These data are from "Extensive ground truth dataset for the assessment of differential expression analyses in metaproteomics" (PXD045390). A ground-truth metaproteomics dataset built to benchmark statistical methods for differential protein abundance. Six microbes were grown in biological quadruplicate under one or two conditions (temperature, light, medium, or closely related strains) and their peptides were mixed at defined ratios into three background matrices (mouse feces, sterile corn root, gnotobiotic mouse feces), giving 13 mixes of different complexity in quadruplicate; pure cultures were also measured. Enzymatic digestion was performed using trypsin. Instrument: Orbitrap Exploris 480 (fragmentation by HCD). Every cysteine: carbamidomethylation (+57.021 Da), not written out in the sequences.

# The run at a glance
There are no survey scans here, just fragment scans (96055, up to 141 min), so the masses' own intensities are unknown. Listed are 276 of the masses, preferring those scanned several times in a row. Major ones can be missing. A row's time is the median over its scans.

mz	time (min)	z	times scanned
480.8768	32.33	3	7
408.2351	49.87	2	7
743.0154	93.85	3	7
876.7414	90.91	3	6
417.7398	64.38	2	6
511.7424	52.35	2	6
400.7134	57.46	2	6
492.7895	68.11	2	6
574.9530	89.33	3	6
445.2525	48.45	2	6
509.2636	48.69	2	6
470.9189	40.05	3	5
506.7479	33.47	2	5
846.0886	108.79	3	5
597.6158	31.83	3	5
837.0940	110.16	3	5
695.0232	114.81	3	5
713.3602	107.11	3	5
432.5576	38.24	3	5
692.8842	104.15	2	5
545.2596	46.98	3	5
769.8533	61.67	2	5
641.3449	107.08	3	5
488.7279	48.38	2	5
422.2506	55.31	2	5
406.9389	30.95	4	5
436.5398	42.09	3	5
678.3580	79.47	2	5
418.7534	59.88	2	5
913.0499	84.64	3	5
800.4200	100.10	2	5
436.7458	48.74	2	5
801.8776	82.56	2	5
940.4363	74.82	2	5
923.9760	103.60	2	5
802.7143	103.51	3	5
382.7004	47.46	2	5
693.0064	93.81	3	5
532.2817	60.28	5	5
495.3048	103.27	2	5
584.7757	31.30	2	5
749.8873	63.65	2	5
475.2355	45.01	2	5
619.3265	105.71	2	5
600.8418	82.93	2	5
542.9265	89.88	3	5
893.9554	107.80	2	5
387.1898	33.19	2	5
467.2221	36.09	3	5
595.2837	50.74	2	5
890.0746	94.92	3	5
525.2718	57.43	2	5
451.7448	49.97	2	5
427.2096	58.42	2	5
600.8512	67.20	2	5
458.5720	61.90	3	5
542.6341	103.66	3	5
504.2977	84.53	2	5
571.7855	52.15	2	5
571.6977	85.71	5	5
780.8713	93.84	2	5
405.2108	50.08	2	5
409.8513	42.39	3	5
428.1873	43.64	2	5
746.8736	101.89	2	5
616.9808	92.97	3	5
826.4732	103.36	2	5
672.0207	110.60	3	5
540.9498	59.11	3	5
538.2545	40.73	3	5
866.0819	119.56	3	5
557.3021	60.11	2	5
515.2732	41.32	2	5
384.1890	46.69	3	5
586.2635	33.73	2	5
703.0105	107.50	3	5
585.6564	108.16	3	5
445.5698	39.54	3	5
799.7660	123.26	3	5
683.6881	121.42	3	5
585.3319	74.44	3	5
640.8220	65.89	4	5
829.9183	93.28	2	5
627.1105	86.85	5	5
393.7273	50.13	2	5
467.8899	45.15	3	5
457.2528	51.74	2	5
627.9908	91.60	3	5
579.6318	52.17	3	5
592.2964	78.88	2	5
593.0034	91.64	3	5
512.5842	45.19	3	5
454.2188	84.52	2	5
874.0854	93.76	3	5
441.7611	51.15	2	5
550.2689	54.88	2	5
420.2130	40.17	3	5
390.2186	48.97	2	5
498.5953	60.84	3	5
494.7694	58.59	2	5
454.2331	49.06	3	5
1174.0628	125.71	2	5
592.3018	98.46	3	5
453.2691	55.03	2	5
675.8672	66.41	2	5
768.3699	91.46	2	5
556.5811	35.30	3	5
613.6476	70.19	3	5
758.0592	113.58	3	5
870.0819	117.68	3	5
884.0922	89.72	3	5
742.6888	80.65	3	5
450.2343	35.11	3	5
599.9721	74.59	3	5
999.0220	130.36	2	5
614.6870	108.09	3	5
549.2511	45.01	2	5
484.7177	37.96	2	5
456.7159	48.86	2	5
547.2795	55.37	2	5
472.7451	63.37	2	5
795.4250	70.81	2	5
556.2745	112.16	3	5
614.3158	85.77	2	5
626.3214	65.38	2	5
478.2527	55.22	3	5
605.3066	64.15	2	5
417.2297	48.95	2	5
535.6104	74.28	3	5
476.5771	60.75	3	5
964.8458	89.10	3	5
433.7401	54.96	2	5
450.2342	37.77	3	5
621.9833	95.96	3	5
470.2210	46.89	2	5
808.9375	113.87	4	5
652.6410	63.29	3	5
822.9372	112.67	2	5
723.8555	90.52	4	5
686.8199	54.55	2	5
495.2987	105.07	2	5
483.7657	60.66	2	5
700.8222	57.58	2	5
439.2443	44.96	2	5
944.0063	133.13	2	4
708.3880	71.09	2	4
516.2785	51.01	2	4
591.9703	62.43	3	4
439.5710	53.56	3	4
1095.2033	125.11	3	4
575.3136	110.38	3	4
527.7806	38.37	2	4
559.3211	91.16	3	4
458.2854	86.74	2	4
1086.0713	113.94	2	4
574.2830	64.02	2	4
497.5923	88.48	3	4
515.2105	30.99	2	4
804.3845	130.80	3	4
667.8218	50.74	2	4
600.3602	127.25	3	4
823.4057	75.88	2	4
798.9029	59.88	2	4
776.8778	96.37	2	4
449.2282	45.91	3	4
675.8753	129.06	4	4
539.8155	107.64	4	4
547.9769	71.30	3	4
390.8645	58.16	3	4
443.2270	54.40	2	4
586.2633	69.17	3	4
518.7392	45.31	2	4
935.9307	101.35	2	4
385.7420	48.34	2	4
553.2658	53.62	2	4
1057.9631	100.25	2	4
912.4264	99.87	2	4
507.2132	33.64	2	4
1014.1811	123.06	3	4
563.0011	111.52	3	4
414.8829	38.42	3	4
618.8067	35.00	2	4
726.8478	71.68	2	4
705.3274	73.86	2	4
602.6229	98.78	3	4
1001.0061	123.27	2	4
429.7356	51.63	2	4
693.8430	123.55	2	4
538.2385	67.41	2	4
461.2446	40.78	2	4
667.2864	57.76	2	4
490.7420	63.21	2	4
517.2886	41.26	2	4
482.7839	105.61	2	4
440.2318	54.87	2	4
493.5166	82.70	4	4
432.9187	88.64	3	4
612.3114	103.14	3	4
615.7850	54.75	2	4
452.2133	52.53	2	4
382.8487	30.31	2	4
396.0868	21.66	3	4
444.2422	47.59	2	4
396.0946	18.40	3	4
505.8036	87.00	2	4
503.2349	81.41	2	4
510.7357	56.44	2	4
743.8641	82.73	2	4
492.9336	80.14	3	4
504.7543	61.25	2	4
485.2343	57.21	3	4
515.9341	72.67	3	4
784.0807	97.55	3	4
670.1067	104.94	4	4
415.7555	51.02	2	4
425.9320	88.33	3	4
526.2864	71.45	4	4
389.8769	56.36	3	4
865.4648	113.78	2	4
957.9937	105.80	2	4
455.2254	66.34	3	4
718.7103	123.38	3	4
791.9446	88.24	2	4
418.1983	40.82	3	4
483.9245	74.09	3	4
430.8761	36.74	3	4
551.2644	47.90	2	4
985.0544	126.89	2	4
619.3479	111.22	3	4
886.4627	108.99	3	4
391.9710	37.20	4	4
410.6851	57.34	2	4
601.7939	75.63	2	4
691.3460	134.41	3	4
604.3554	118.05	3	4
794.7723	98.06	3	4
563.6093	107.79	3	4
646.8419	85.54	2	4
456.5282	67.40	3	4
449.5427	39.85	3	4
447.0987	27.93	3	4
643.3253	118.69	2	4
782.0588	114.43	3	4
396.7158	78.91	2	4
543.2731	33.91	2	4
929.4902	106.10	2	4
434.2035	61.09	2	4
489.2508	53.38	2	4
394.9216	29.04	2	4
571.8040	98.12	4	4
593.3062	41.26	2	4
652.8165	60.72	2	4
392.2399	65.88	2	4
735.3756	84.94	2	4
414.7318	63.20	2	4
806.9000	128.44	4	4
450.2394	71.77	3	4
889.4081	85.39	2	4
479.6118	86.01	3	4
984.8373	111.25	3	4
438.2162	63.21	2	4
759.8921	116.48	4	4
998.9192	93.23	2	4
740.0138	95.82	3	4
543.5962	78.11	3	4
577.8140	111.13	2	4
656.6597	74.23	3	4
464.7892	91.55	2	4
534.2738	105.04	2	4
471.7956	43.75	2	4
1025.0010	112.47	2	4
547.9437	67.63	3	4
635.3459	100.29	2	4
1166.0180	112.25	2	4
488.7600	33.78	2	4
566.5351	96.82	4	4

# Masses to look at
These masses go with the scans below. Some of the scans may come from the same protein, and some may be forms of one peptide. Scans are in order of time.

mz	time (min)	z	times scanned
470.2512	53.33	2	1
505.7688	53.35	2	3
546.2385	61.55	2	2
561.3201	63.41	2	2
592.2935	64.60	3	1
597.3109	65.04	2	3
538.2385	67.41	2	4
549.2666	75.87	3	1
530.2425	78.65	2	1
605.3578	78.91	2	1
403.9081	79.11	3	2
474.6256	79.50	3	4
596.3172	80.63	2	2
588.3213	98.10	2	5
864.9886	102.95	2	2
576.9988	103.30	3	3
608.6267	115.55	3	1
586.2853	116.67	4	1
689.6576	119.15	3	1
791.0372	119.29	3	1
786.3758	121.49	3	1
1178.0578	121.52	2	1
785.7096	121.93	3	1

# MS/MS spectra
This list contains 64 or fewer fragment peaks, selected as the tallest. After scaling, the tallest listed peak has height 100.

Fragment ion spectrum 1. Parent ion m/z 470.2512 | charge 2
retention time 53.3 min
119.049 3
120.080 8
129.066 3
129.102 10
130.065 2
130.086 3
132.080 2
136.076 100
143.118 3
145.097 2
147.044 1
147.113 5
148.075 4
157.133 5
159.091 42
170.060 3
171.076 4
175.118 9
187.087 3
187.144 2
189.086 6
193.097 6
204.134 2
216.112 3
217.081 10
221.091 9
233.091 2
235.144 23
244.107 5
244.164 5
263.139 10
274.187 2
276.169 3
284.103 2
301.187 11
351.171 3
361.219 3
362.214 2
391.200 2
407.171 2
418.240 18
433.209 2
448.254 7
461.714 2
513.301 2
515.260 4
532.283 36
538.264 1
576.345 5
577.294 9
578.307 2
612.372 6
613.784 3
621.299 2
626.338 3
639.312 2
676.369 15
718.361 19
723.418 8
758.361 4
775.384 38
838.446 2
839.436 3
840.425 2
Interpreted peaks: {"y1": 147.113, "y2": 204.134, "y3": 301.187, "y4": 448.254, "y5": 576.345, "y6": 723.418, "y6^2+": 362.214, "y7": 838.446, "b2": 217.081, "b5": 639.312, "y1-H2O": 129.102, "y1-NH3": 130.086, "b5-H2O": 621.299, "b6-H2O": 718.361, "b7-H2O": 775.384, "a2": 189.086, "internal DFK": 391.200, "internal DFKF": 538.264, "imm. F": 120.080}
Proposed sequence: TDFKFPGK
Posterior probability: 0.99
Alternatives: none in contention
Protein: Isocitrate dehydrogenase [NADP] (icd, Q1MG04, Rhizobium johnstonii)

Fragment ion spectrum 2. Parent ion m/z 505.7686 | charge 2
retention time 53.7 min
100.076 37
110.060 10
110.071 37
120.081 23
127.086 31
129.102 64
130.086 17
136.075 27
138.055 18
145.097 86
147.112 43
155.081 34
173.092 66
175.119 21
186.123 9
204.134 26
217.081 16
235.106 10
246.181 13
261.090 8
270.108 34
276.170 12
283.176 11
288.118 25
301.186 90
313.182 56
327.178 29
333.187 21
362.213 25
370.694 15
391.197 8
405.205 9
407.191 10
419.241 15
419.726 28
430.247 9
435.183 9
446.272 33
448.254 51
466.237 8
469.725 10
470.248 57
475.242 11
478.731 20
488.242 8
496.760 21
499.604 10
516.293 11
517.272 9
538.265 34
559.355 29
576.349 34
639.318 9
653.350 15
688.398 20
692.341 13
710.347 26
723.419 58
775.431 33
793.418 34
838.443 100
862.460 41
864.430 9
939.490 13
Compared with scan 1, this peptide measures about 71.03 Da heavier. The peaks in common include scan 1's y1, y2, y3, y4, y5, y6, y6^2+ and y7. Shifted by that mass: scan 1's b2 to 288.118 (b3 here), b5 to 710.347 (b6 here).
Interpreted peaks: {"y1": 147.112, "y2": 204.134, "y3": 301.186, "y4": 448.254, "y5": 576.349, "y6": 723.419, "y6^2+": 362.213, "y7": 838.443, "y7^2+": 419.726, "y8": 939.490, "y8^2+": 470.248, "b2": 173.092, "b3": 288.118, "b4": 435.183, "b6": 710.347, "b8": 864.430, "y1-H2O": 129.102, "y1-NH3": 130.086, "y2-H2O": 186.123, "y3-H2O": 283.176, "y4-H2O": 430.247, "b2-H2O": 155.081, "b3-H2O": 270.108, "b6-H2O": 692.341, "a2": 145.097, "a4": 407.191, "prec-H2O^2+": 496.760, "internal TD": 217.081, "internal FK": 276.170, "internal DFK": 391.197, "internal DFKF": 538.265, "imm. F": 120.081}
Proposed sequence: ATDFKFPGK
Posterior probability: 0.99
Alternatives: none in contention
Protein: Isocitrate dehydrogenase [NADP] (icd, Q1MG04, Rhizobium johnstonii)
Probably co-isolated: YRVPHSSELLASR, 3+, precursor 505.61. Ions: y1 175.119, y3 333.187, b3 419.241, y4 446.272, b4 516.293, y5 559.355, b5 653.350, y6 688.398, y7 775.431, y8 862.460

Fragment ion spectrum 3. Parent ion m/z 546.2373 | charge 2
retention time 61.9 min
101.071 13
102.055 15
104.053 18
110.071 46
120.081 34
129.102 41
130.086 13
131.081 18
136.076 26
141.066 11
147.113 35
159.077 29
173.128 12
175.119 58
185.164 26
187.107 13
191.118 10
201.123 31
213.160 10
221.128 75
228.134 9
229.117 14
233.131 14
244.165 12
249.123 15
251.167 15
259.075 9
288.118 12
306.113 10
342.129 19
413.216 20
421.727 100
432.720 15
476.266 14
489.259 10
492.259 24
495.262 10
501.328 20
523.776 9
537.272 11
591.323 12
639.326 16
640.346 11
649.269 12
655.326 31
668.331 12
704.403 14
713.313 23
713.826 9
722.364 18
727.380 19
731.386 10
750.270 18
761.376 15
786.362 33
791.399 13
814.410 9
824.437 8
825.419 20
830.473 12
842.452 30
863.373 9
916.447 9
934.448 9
Interpreted peaks: {"y1": 175.119, "y4": 476.266, "y5": 639.326, "y6": 786.362, "b2": 159.077, "b3": 306.113, "y6-CH4SO": 722.364, "b2-H2O": 141.066, "a2": 131.081, "imm. M": 104.053, "imm. Y": 136.076}
Proposed sequence: ASM(+15.99)M(+15.99)YGLMR
Posterior probability: 0.65
Alternatives: ASM(+15.99)MYGLM(+15.99)R 0.35
Protein: Isocitrate dehydrogenase [NADP] (icd, Q1MG04, Rhizobium johnstonii)

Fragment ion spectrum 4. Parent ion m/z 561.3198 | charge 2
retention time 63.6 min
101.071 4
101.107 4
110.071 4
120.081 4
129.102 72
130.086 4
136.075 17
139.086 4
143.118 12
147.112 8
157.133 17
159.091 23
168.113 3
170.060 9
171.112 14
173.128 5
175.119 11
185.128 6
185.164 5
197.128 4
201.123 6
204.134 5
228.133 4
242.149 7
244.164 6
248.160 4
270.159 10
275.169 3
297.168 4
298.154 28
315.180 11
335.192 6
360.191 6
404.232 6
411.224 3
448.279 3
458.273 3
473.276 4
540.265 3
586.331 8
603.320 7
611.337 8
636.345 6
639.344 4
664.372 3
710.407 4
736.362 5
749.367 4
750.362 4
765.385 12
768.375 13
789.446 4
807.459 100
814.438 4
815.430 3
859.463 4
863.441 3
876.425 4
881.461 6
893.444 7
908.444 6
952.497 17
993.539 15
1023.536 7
Interpreted peaks: {"y1": 147.112, "y2": 248.160, "y3": 335.192, "y4": 448.279, "y5": 611.337, "y6": 710.407, "y7": 807.459, "y7^2+": 404.232, "y8": 993.539, "b2": 315.180, "y1-H2O": 129.102, "y1-NH3": 130.086, "y7-H2O": 789.446, "b2-H2O": 297.168, "b2-NH3": 298.154, "a1": 101.107, "internal LS-CO": 173.128, "internal PV": 197.128, "internal LS": 201.123, "internal PVY": 360.191, "internal PVYL": 473.276, "imm. Y": 136.075, "imm. W": 159.091}
Proposed sequence: KWPVYLSTK
Posterior probability: 0.99
Alternatives: none in contention
Protein: Isocitrate dehydrogenase [NADP] (icd, Q1MG04, Rhizobium johnstonii)

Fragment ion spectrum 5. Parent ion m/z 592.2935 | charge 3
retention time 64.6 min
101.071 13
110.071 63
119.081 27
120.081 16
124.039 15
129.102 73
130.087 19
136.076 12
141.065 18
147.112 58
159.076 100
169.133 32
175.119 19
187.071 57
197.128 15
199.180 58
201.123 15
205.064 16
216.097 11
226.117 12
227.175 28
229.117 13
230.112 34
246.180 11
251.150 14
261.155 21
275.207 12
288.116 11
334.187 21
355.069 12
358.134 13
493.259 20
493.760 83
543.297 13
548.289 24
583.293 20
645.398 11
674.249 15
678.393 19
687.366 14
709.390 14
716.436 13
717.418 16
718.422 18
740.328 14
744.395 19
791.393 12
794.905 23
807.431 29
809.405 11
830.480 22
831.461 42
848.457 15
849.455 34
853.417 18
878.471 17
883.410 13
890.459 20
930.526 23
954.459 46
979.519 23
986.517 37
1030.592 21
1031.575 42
Interpreted peaks: {"y1": 147.112, "y2": 275.207, "y6": 645.398, "y7": 716.436, "y8": 831.461, "y9": 930.526, "y10": 1031.575, "y13^2+": 687.366, "y14^2+": 744.395, "y15^2+": 794.905, "b2": 187.071, "b3": 288.116, "y1-H2O": 129.102, "y1-NH3": 130.087, "a2": 159.076, "internal NDQ": 358.134, "imm. Q": 101.071}
Proposed sequence: DATNDQVTVDAAN(+0.98)AIKK
Posterior probability: 0.85
Alternatives: anything else 0.15
Protein: Isocitrate dehydrogenase [NADP] (icd, Q1MG04, Rhizobium johnstonii)

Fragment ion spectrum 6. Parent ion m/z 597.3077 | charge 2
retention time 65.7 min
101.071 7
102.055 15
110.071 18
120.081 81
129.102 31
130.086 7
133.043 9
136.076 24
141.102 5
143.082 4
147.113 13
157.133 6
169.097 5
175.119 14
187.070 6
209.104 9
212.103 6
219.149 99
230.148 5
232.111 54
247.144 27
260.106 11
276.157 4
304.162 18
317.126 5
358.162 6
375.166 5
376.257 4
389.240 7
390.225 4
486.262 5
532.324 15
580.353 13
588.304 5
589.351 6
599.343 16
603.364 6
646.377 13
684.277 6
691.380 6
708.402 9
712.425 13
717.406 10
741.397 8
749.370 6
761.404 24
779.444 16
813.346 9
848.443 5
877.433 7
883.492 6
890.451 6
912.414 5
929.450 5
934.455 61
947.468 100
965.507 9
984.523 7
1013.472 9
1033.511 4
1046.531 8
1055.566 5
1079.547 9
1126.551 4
Interpreted peaks: {"y1": 147.113, "y2": 276.157, "y3": 389.240, "y5": 589.351, "y6": 646.377, "y7": 761.404, "y8": 890.451, "y9": 947.468, "y10": 1046.531, "b2": 247.144, "b3": 304.162, "y1-H2O": 129.102, "y1-NH3": 130.086, "y9-H2O": 929.450, "a2": 219.149, "prec-H2O^2+": 588.304, "internal GE": 187.070, "imm. E": 102.055, "imm. F": 120.081}
Proposed sequence: FVGEDGTVIEK
Posterior probability: 0.99
Alternatives: none in contention
Protein: Isocitrate dehydrogenase [NADP] (icd, Q1MG04, Rhizobium johnstonii)
Probably co-isolated: CVGCNAPLFR, 2+, precursor 597.28. Ions: y1 175.119, b2 260.106, b3 317.126, y4 532.324, y5 603.364, y6 717.406, y7 877.433, y8 934.455

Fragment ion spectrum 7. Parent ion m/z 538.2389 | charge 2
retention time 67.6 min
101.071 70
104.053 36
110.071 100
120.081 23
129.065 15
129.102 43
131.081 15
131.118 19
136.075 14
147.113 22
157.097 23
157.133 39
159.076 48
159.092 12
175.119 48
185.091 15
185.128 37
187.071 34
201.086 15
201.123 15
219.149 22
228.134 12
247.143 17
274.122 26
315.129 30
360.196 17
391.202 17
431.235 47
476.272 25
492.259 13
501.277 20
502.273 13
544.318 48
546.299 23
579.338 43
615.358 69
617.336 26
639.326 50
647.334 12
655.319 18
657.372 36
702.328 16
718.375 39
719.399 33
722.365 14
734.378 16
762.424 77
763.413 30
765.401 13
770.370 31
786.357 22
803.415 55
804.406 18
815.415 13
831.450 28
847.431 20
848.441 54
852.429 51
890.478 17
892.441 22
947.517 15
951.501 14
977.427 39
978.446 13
Interpreted peaks: {"y1": 175.119, "y5": 639.326, "y6": 786.357, "b2": 159.076, "y6-CH4SO": 722.365, "a2": 131.081, "imm. M": 104.053, "imm. Y": 136.075}
Proposed sequence: ASMM(+15.99)YGLMR
Posterior probability: 0.45
Alternatives: ASM(+15.99)MYGLMR 0.35; ASMMYGLM(+15.99)R 0.10
Protein: Isocitrate dehydrogenase [NADP] (icd, Q1MG04, Rhizobium johnstonii)
Probably co-isolated: DAQFALAANR, 2+, precursor 538.78. Ions: b2 187.071, b3 315.129, y3 360.196, y4 431.235, y5 544.318, y6 615.358, y7 762.424, y8 890.478

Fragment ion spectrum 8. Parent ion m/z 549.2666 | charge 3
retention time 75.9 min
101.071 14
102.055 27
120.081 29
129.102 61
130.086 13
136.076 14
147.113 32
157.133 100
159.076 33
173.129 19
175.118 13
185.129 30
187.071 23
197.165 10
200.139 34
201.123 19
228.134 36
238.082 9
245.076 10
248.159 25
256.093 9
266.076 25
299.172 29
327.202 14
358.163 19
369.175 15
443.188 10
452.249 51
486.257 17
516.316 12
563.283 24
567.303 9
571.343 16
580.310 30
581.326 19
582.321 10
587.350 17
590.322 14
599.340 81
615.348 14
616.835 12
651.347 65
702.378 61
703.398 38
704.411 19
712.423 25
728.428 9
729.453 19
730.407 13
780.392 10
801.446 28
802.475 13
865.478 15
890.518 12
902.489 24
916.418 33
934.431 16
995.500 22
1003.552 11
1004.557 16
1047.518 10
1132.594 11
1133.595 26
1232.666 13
Relative to scan 5, the neutral mass is about 129.08 Da lighter. The peaks in common include scan 5's b2 and y1. Moved by the same mass: that scan's y6 to 516.316 (y5 here), y7 to 587.350 (y6 here), y8 to 702.378 (y7 here), y9 to 801.446 (y8 here), y10 to 902.489 (y9 here).
Interpreted peaks: {"y1": 147.113, "y5": 516.316, "y6": 587.350, "y7": 702.378, "y8": 801.446, "y9": 902.489, "b2": 187.071, "y1-H2O": 129.102, "y1-NH3": 130.086, "a2": 159.076, "imm. Q": 101.071}
Proposed sequence: DATNDQVTVDAANAIK
Posterior probability: 0.90
Alternatives: none in contention
Protein: Isocitrate dehydrogenase [NADP] (icd, Q1MG04, Rhizobium johnstonii)
Probably co-isolated: AINLVENSVLESAKR, 3+, precursor 548.31. Ions: y1 175.118, b2 185.129, b3 299.172, y5 590.322, y7 802.475, y9 1003.552, y10 1132.594

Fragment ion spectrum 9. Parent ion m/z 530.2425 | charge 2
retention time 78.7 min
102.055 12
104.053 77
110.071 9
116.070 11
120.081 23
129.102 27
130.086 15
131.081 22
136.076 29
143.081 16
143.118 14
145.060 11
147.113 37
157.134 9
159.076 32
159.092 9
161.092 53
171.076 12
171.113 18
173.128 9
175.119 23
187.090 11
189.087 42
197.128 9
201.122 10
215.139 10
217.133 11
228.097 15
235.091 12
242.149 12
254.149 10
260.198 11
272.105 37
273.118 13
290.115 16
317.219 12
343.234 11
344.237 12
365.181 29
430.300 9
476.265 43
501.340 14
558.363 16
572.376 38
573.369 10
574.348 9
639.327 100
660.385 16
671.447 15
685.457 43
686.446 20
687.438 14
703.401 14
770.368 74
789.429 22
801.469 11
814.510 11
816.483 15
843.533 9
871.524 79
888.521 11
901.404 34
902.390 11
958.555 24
Interpreted peaks: {"y1": 175.119, "y4": 476.265, "y5": 639.327, "y6": 770.368, "y7": 901.404, "b2": 159.076, "b3": 290.115, "b3-H2O": 272.105, "a2": 131.081, "imm. M": 104.053, "imm. Y": 136.076}
Proposed sequence: ASMMYGLMR
Posterior probability: 0.99
Alternatives: none in contention
Protein: Isocitrate dehydrogenase [NADP] (icd, Q1MG04, Rhizobium johnstonii)
Probably co-isolated: TSGELAALGLK, 2+, precursor 530.31. Ions: y1 147.113, b2 189.087, y2 260.198, y3 317.219, y4 430.300, y5 501.340, y6 572.376, y7 685.457, y9 871.524, y10 958.555

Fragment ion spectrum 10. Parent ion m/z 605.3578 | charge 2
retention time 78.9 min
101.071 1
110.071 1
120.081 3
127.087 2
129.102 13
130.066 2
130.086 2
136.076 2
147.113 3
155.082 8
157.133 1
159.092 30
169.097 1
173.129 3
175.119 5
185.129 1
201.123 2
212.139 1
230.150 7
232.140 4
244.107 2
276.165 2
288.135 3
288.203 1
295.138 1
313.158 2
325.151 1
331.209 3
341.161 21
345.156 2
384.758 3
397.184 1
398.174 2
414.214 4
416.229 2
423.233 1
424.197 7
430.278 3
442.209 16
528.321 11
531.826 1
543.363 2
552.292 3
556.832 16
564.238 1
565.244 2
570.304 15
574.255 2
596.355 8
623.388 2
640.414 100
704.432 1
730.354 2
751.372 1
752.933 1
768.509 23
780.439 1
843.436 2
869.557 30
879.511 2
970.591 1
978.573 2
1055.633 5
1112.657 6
Interpreted peaks: {"y1": 175.119, "y2": 232.140, "y3": 331.209, "y4": 430.278, "y5": 543.363, "y6": 640.414, "y7": 768.509, "y7^2+": 384.758, "y8": 869.557, "y9": 1055.633, "y9^2+": 528.321, "y10": 1112.657, "y10^2+": 556.832, "b2": 155.082, "b3": 341.161, "b4": 442.209, "b5": 570.304, "b7": 780.439, "b8": 879.511, "b9": 978.573, "y6-NH3": 623.388, "b4-H2O": 424.197, "b5-H2O": 552.292, "a2": 127.087, "a4": 414.214, "prec-H2O^2+": 596.355, "internal TK-H2O": 212.139, "internal TK": 230.150, "internal GW": 244.107, "internal WT": 288.135, "internal GWT": 345.156, "internal WTK": 416.229, "imm. W": 159.092}
Proposed sequence: PGWTKPIVVGR
Posterior probability: 0.99
Alternatives: none in contention
Protein: Isocitrate dehydrogenase [NADP] (icd, Q1MG04, Rhizobium johnstonii)

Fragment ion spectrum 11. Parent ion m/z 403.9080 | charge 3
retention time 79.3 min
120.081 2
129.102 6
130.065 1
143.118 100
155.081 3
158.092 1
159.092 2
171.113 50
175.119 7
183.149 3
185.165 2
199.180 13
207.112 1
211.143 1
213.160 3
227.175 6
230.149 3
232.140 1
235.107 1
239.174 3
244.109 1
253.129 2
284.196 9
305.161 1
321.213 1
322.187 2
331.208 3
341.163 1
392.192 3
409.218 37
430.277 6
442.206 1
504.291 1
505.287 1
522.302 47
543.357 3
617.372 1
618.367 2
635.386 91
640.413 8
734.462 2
The same neutral mass as scan 10, in a different charge state and at about the same time. Shared peaks include that scan's b3, b4, y1, y2, y3, y4, y5 and y6.
Interpreted peaks: {"y1": 175.119, "y2": 232.140, "y3": 331.208, "y4": 430.277, "y5": 543.357, "y6": 640.413, "b2": 155.081, "b3": 341.163, "b4": 442.206, "y1-NH3": 158.092, "imm. W": 159.092}
Proposed sequence: PGWTKPIVVGR
Posterior probability: 0.90
Alternatives: none in contention
Protein: Isocitrate dehydrogenase [NADP] (icd, Q1MG04, Rhizobium johnstonii)

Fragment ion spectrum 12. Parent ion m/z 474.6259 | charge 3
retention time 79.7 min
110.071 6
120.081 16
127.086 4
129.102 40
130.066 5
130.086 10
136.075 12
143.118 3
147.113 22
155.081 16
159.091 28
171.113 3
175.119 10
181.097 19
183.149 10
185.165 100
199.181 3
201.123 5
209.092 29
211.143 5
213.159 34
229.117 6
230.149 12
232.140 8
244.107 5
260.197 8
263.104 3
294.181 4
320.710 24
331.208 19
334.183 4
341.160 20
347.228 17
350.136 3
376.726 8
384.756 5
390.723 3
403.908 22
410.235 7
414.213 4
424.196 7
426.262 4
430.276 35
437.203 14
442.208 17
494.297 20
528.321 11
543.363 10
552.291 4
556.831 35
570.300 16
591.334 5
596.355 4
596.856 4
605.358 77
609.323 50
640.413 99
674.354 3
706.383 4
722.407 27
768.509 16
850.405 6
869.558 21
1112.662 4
Relative to scan 11, the neutral mass is about 212.15 Da heavier. Shared peaks include scan 11's y1, y2, y3, y4, y5 and y6.
Interpreted peaks: {"y1": 175.119, "y2": 232.140, "y3": 331.208, "y4": 430.276, "y5": 543.363, "y6": 640.413, "y6^2+": 320.710, "y7": 768.509, "y7^2+": 384.756, "y8": 869.558, "y9^2+": 528.321, "y10": 1112.662, "y10^2+": 556.831, "y11^2+": 605.358, "y11^3+": 403.908, "b2": 213.159, "y11-H2O^2+": 596.355, "a2": 185.165, "internal PG-CO": 127.086, "internal PG": 155.081, "internal PI-CO": 183.149, "internal PI": 211.143, "internal TK": 230.149, "internal GW": 244.107, "internal PGW": 341.160, "internal PGWT": 442.208, "internal PGWTK": 570.300, "imm. W": 159.091, "y11-H2O^2+ isotope": 596.856}
Proposed sequence: LVPGWTKPIVVGR
Posterior probability: 0.99
Alternatives: none in contention
Protein: Isocitrate dehydrogenase [NADP] (icd, Q1MG04, Rhizobium johnstonii)

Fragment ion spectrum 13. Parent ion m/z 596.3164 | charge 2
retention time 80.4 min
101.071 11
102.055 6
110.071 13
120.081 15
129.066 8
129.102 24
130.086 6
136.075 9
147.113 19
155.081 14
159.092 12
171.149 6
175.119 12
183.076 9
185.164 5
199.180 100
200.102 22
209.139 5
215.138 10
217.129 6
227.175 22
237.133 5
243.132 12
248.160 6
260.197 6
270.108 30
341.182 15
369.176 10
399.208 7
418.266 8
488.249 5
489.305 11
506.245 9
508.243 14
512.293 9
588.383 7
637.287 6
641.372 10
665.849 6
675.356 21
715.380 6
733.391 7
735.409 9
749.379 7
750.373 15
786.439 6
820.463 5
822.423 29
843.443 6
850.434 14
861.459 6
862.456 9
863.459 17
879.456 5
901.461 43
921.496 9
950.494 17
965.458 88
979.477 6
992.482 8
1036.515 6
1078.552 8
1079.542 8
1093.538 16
Interpreted peaks: {"y1": 147.113, "y2": 260.197, "y4": 418.266, "y5": 489.305, "y7": 735.409, "y8": 850.434, "y9": 965.458, "y10": 1078.552, "b2": 227.175, "y1-H2O": 129.102, "y1-NH3": 130.086, "y8-CH4SO": 786.439, "y9-CH4SO": 901.461, "a2": 199.180}
Proposed sequence: LIDDM(+15.99)VASALK
Posterior probability: 0.99
Alternatives: none in contention
Protein: Isocitrate dehydrogenase [NADP] (icd, Q1MG04, Rhizobium johnstonii)

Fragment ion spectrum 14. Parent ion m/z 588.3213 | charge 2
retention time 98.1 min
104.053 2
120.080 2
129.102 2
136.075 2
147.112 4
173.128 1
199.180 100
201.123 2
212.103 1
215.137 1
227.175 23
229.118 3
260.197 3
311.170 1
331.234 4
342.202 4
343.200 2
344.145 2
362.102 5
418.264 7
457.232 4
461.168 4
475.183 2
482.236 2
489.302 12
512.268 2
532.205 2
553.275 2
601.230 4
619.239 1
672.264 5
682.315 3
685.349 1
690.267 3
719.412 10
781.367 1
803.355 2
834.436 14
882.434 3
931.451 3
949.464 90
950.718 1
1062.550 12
Relative to scan 13, the neutral mass is about 15.99 Da lighter. The peaks in common include that scan's b2, y1, y2, y4 and y5. Moved by the same mass: scan 13's y7 to 719.412, y8 to 834.436, y9 to 949.464, y10 to 1062.550.
Interpreted peaks: {"y1": 147.112, "y2": 260.197, "y3": 331.234, "y4": 418.264, "y5": 489.302, "y7": 719.412, "y8": 834.436, "y9": 949.464, "y10": 1062.550, "b2": 227.175, "b3": 342.202, "b4": 457.232, "y1-H2O": 129.102, "y9-H2O": 931.451, "a2": 199.180, "internal ID-CO": 201.123, "internal ID": 229.118, "internal ASAL": 343.200, "internal IDD": 344.145, "internal DDM": 362.102, "internal DDMV": 461.168, "internal IDDM": 475.183, "imm. M": 104.053}
Proposed sequence: LIDDMVASALK
Posterior probability: 0.99
Alternatives: none in contention
Protein: Isocitrate dehydrogenase [NADP] (icd, Q1MG04, Rhizobium johnstonii)

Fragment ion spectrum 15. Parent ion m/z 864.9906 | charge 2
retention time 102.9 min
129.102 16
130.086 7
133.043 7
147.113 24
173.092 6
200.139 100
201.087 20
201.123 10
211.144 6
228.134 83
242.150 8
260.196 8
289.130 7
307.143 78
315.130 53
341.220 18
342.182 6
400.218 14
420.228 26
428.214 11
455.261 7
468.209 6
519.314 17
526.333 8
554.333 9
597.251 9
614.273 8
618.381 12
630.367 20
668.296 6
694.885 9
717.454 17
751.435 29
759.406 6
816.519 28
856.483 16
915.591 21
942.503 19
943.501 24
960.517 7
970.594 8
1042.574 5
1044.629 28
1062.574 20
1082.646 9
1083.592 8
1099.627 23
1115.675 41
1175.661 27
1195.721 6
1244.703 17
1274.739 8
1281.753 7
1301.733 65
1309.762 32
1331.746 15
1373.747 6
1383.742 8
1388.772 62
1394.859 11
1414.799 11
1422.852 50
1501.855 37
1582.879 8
Interpreted peaks: {"y1": 147.113, "y2": 307.143, "y3": 420.228, "y5": 630.367, "y6": 759.406, "y8": 1062.574, "y9": 1175.661, "y10": 1274.739, "y11": 1331.746, "y12": 1388.772, "y12^2+": 694.885, "y13": 1501.855, "y13^2+": 751.435, "b2": 228.134, "b3": 341.220, "b5": 455.261, "b6": 554.333, "b9": 970.594, "b10": 1099.627, "b12": 1309.762, "b13": 1422.852, "b14": 1582.879, "y1-H2O": 129.102, "y1-NH3": 130.086, "y2-H2O": 289.130, "a2": 200.139, "a6": 526.333, "a13": 1394.859, "prec-NH3^2+": 856.483, "internal PI": 211.144, "imm. C(cam)": 133.043}
Proposed sequence: NILGGVIFREPIICK
Posterior probability: 0.99
Alternatives: none in contention
Protein: Isocitrate dehydrogenase [NADP] (icd, Q1MG04, Rhizobium johnstonii)

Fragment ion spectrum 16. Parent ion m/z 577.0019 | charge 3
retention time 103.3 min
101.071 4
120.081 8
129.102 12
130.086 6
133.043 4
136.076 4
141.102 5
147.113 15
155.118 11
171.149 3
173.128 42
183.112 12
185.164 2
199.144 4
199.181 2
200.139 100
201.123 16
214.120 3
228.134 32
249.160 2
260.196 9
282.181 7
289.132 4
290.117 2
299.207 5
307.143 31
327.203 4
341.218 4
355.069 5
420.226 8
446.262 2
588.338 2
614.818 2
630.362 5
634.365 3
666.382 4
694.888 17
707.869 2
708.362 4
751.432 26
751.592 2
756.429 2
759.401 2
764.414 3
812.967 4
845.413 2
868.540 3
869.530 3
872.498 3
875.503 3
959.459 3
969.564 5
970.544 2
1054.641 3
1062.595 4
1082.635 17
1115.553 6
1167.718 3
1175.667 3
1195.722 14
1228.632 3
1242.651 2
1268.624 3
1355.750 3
The same neutral mass as scan 15, in a different charge state and at about the same time. The peaks in common include that scan's y2, y3, y5, y6, y8, y9, y12^2+ and y13^2+.
Interpreted peaks: {"y1": 147.113, "y2": 307.143, "y3": 420.226, "y5": 630.362, "y6": 759.401, "y8": 1062.595, "y9": 1175.667, "y9^2+": 588.338, "y11^2+": 666.382, "y12^2+": 694.888, "y13^2+": 751.432, "b2": 228.134, "b3": 341.218, "y1-H2O": 129.102, "y1-NH3": 130.086, "y2-H2O": 289.132, "y2-NH3": 290.117, "a2": 200.139, "internal GGV": 214.120, "internal LGGV": 327.203, "imm. F": 120.081, "imm. C(cam)": 133.043}
Proposed sequence: NILGGVIFREPIICK
Posterior probability: 0.99
Alternatives: none in contention
Protein: Isocitrate dehydrogenase [NADP] (icd, Q1MG04, Rhizobium johnstonii)
Probably co-isolated: TVLSVLGVNHFDADLK, 3+, precursor 576.65. Ions: b2 201.123, y2 260.196, y4 446.262, y7 845.413, y8 959.459, y10 1115.553, y11 1228.632

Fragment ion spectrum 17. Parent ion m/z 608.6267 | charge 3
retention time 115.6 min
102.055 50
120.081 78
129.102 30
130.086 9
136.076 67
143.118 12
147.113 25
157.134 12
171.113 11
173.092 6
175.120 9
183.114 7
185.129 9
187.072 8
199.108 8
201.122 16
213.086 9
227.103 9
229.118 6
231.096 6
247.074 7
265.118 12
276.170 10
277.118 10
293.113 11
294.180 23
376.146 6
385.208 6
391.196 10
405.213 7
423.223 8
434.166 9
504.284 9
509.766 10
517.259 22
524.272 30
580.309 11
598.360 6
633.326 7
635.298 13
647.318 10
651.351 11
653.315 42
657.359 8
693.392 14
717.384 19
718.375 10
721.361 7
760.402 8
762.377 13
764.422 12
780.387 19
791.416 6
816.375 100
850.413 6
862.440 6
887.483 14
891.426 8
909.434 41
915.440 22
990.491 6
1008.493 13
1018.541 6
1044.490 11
Interpreted peaks: {"y1": 147.113, "y2": 294.180, "y3": 423.223, "y4": 524.272, "y5": 653.315, "y6": 816.375, "y7": 915.440, "y8": 1044.490, "b2": 276.170, "b3": 391.196, "b4": 504.284, "b5": 651.351, "b6": 780.387, "b7": 909.434, "b8": 1008.493, "y1-H2O": 129.102, "y1-NH3": 130.086, "y3-H2O": 405.213, "y5-H2O": 635.298, "b6-H2O": 762.377, "b7-H2O": 891.426, "b8-H2O": 990.491, "internal DI-CO": 201.122, "internal ET-H2O": 213.086, "internal DI": 229.118, "internal ET": 231.096, "internal YE-CO": 265.118, "internal FE": 277.118, "internal YE": 293.113, "imm. E": 102.055, "imm. F": 120.081, "imm. Y": 136.076}
Proposed sequence: FKDIFEEVYETEFK
Posterior probability: 0.99
Alternatives: none in contention
Protein: Isocitrate dehydrogenase [NADP] (icd, Q1MG04, Rhizobium johnstonii)

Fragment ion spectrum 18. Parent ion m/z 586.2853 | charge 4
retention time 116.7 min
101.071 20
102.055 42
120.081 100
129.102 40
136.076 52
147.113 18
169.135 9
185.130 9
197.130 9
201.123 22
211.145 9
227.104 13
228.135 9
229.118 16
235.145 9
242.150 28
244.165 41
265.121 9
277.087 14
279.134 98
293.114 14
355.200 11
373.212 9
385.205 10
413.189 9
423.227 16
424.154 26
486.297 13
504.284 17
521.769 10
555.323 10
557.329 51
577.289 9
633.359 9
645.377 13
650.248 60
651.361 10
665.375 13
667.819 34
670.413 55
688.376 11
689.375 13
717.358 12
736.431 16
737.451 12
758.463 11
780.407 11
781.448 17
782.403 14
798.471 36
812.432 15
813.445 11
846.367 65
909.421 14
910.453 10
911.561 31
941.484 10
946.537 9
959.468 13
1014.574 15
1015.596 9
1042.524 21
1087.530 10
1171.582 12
Against scan 17, this peptide measures about 518.25 Da heavier. The peaks in common include that scan's b4, b5, b7 and y1. Moved by the same mass: that scan's y2 to 812.432 (y6 here), y3 to 941.484 (y7 here), y4 to 1042.524 (y8 here).
Interpreted peaks: {"y1": 147.113, "y5": 665.375, "y6": 812.432, "y7": 941.484, "y8": 1042.524, "y8^2+": 521.769, "y10^2+": 667.819, "y11^2+": 717.358, "b4": 504.284, "b5": 651.361, "b6": 780.407, "b7": 909.421, "b9": 1171.582, "y1-H2O": 129.102, "b9-H2O^2+": 577.289, "imm. Q": 101.071, "imm. E": 102.055, "imm. F": 120.081, "imm. Y": 136.076}
Proposed sequence: FKDIFEEVYETEFKDQFK
Posterior probability: 0.99
Alternatives: none in contention
Protein: Isocitrate dehydrogenase [NADP] (icd, Q1MG04, Rhizobium johnstonii)
Probably co-isolated: M(+15.99)EFPEPVIQIAIEPK, 3+, precursor 586.31. Ions: y2 244.165, b2 277.087, y3 373.212, y4 486.297, y8 911.561, b8 959.468, b9 1087.530

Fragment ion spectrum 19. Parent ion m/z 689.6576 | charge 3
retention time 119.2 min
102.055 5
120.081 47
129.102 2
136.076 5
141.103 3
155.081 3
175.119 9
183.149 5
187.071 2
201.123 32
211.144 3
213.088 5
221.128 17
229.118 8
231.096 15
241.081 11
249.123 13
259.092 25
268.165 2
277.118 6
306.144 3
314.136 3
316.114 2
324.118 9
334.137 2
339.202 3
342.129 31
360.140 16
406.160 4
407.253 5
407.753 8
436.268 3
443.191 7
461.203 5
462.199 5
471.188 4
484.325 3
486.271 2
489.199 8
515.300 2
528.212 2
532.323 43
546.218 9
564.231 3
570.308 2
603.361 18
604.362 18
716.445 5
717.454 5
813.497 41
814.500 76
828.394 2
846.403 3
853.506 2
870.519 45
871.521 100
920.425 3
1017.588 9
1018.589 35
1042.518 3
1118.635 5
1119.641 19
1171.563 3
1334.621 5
Interpreted peaks: {"y8": 1042.518, "y9": 1171.563, "y10": 1334.621, "b2": 229.118, "y1-H2O": 129.102, "a2": 201.123, "imm. E": 102.055, "imm. F": 120.081, "imm. Y": 136.076}
Proposed sequence: DIFEEVYETEFKDQFK
Posterior probability: 0.90
Alternatives: none in contention
Protein: Isocitrate dehydrogenase [NADP] (icd, Q1MG04, Rhizobium johnstonii)
Probably co-isolated: EETFGPLAPLFR, 2+, precursor 688.86. Ions: y1 175.119, b2 259.092, b3 360.140, y4 532.323, b5 564.231, y5 603.361, y6 716.445, y7 813.497, y8 870.519, y9 1017.588, y10 1118.635

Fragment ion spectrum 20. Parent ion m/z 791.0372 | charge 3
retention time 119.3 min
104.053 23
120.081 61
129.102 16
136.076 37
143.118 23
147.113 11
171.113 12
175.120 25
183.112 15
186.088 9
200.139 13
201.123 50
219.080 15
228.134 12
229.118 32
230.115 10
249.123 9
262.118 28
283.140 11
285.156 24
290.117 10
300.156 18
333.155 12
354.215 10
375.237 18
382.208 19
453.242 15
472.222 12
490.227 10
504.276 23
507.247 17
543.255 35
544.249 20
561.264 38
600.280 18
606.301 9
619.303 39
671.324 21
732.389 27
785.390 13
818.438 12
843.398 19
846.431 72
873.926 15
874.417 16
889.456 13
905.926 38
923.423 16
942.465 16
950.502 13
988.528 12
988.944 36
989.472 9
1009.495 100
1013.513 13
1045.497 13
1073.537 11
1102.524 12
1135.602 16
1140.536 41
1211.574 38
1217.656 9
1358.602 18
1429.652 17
Interpreted peaks: {"y1": 175.120, "y3": 375.237, "y4": 504.276, "y5": 619.303, "y6": 732.389, "y7": 846.431, "y8": 1009.495, "y9": 1140.536, "y10": 1211.574, "y10^2+": 606.301, "y11": 1358.602, "y12": 1429.652, "y17^2+": 905.926, "b2": 229.118, "b4": 490.227, "b5": 561.264, "b9": 843.398, "b10": 942.465, "b11": 1013.513, "y17-CH4SO^2+": 873.926, "y19-H2O^2+": 989.472, "b4-H2O": 472.222, "b5-H2O": 543.255, "b5-NH3": 544.249, "a2": 201.123, "internal VA-CO": 143.118, "internal VA": 171.113, "internal NA": 186.088, "internal NL-CO": 200.139, "internal AM(+15.99)": 219.080, "internal NL": 228.134, "internal FN": 262.118, "internal NAP": 283.140, "internal GAGV": 285.156, "internal AM(+15.99)A": 290.117, "internal FNA": 333.155, "internal PGAGV": 382.208, "internal PGAGVA": 453.242, "imm. M": 104.053, "imm. F": 120.081, "imm. Y": 136.076}
Proposed sequence: EVFNAPGAGVAM(+15.99)AMYNLDESIR
Posterior probability: 0.99
Alternatives: none in contention
Protein: Isocitrate dehydrogenase [NADP] (icd, Q1MG04, Rhizobium johnstonii)

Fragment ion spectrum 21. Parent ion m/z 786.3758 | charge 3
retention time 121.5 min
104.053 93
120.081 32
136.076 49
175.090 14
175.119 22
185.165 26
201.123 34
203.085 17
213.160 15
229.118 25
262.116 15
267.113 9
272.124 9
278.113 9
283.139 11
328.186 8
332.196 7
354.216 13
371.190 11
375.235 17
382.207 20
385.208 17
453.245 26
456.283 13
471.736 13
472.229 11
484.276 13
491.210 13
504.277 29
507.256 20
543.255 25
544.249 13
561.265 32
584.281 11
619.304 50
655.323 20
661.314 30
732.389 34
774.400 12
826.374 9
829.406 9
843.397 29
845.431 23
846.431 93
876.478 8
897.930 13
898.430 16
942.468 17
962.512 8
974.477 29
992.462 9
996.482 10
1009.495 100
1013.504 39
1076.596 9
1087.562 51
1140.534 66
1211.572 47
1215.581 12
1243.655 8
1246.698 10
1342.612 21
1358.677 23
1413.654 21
Interpreted peaks: {"y1": 175.119, "y3": 375.235, "y4": 504.277, "y5": 619.304, "y6": 732.389, "y7": 846.431, "y8": 1009.495, "y9": 1140.534, "y10": 1211.572, "y11": 1342.612, "y12": 1413.654, "y17^2+": 897.930, "b2": 229.118, "b5": 561.265, "b9": 843.397, "b10": 942.468, "b11": 1013.504, "b13": 1215.581, "y7-NH3": 829.406, "y8-NH3": 992.462, "b5-H2O": 543.255, "b9-NH3": 826.374, "b11-NH3": 996.482, "a2": 201.123, "internal AM-CO": 175.090, "internal AM": 203.085, "internal FN": 262.116, "internal YN": 278.113, "internal NAP": 283.139, "internal PGAGV": 382.207, "internal PGAGVA": 453.245, "imm. M": 104.053, "imm. F": 120.081, "imm. Y": 136.076, "y17^2+ isotope": 898.430}
Proposed sequence: EVFNAPGAGVAMAMYNLDESIR with an M+2 precursor
Posterior probability: 0.98
Alternatives: none in contention
Protein: Isocitrate dehydrogenase [NADP] (icd, Q1MG04, Rhizobium johnstonii)

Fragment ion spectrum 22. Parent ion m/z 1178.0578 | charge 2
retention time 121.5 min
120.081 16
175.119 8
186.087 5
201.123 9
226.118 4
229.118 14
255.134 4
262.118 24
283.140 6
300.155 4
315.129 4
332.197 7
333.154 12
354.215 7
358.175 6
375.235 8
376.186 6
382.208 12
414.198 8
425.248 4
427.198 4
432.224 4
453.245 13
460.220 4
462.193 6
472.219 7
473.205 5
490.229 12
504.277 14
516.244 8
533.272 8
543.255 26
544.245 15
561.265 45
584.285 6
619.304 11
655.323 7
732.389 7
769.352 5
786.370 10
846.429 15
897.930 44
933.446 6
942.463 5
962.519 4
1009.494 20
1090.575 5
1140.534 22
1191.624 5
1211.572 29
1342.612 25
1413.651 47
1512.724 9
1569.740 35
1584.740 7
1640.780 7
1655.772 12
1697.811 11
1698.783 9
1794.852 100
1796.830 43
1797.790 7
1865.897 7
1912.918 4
Compared with scan 20, the neutral mass is about 15.99 Da lighter. The peaks in common include scan 20's y3, y4, y5, y6, y7, y8, y9 and y10. Shifted by that mass, divided by the ion's charge: that scan's y11 to 1342.612, y12 to 1413.651, y17^2+ to 897.930.
Interpreted peaks: {"y1": 175.119, "y3": 375.235, "y4": 504.277, "y5": 619.304, "y6": 732.389, "y7": 846.429, "y8": 1009.494, "y9": 1140.534, "y10": 1211.572, "y11": 1342.612, "y12": 1413.651, "y13": 1512.724, "y14": 1569.740, "y15": 1640.780, "y16": 1697.811, "y17": 1794.852, "y17^2+": 897.930, "y18": 1865.897, "y18^2+": 933.446, "b2": 229.118, "b3": 376.186, "b4": 490.229, "b5": 561.265, "b8": 786.370, "b10": 942.463, "b3-H2O": 358.175, "b4-H2O": 472.219, "b4-NH3": 473.205, "b5-H2O": 543.255, "b5-NH3": 544.245, "b8-NH3": 769.352, "a2": 201.123, "a5": 533.272, "internal NA": 186.087, "internal APG": 226.118, "internal FN": 262.118, "internal NAP": 283.140, "internal FNA": 333.154, "internal PGAGV": 382.208, "internal VFNA": 432.224, "internal PGAGVA": 453.245, "imm. F": 120.081}
Proposed sequence: EVFNAPGAGVAMAMYNLDESIR
Posterior probability: 0.99
Alternatives: none in contention
Protein: Isocitrate dehydrogenase [NADP] (icd, Q1MG04, Rhizobium johnstonii)

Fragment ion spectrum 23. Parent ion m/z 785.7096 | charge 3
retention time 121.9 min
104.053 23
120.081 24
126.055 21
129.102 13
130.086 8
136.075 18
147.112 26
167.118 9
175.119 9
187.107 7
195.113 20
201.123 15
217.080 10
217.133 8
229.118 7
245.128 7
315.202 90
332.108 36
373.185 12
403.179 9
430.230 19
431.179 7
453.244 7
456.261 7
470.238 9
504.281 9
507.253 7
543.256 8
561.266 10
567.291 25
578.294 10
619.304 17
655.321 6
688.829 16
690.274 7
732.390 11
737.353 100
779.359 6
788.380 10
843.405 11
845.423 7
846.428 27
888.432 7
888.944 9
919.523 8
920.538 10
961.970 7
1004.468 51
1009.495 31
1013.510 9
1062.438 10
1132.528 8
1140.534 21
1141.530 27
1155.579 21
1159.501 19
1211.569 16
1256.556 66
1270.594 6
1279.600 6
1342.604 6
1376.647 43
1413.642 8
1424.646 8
The same neutral mass as scan 22, at another charge and at about the same time. Shared peaks include scan 22's y5, y6, y7, y8, y9, y10, y11 and y12.
Interpreted peaks: {"y1": 175.119, "y4": 504.281, "y5": 619.304, "y6": 732.390, "y7": 846.428, "y8": 1009.495, "y9": 1140.534, "y10": 1211.569, "y11": 1342.604, "y12": 1413.642, "b2": 229.118, "b5": 561.266, "b9": 843.405, "b11": 1013.510, "b5-H2O": 543.256, "a2": 201.123, "internal DES": 332.108, "internal PGAGVA": 453.244, "imm. M": 104.053, "imm. F": 120.081, "imm. Y": 136.075, "y9 isotope": 1141.530}
Proposed sequence: EVFNAPGAGVAMAMYNLDESIR
Posterior probability: 0.99
Alternatives: none in contention
Protein: Isocitrate dehydrogenase [NADP] (icd, Q1MG04, Rhizobium johnstonii)

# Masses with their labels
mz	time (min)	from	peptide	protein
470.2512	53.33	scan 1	TDFKFPGK	icd
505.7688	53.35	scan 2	ATDFKFPGK	icd
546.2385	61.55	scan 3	ASM(+15.99)M(+15.99)YGLMR (site uncertain)	icd
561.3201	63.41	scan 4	KWPVYLSTK	icd
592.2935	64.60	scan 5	DATNDQVTVDAAN(+0.98)AIKK	icd
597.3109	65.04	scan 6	FVGEDGTVIEK	icd
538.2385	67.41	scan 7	ASMM(+15.99)YGLMR (site uncertain)	icd
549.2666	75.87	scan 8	DATNDQVTVDAANAIK	icd
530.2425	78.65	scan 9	ASMMYGLMR	icd
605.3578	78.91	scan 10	PGWTKPIVVGR	icd
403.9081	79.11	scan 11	PGWTKPIVVGR	icd
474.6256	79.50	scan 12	LVPGWTKPIVVGR	icd
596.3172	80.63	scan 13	LIDDM(+15.99)VASALK	icd
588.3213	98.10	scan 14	LIDDMVASALK	icd
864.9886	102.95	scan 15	NILGGVIFREPIICK	icd
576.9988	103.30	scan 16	NILGGVIFREPIICK	icd
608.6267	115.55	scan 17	FKDIFEEVYETEFK	icd
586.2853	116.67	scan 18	FKDIFEEVYETEFKDQFK	icd
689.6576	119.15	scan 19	DIFEEVYETEFKDQFK	icd
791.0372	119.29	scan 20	EVFNAPGAGVAM(+15.99)AMYNLDESIR	icd
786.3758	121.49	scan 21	EVFNAPGAGVAMAMYNLDESIR with an M+2 precursor	icd
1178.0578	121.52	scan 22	EVFNAPGAGVAMAMYNLDESIR	icd
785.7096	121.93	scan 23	EVFNAPGAGVAMAMYNLDESIR	icd

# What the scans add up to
- Scans 1, 2, 3, 4, 5, 6, 7, 8, 9, 10, 11, 12, 13, 14, 15, 16, 17, 18, 19, 20, 21, 22 and 23: 15 peptides of Isocitrate dehydrogenase [NADP] (icd, Q1MG04, Rhizobium johnstonii). These scans cover residues 50-66, 101-115, 120-132, 141-149, 156-188, 193-210, 221-238 and 248-258 of its 403 residues.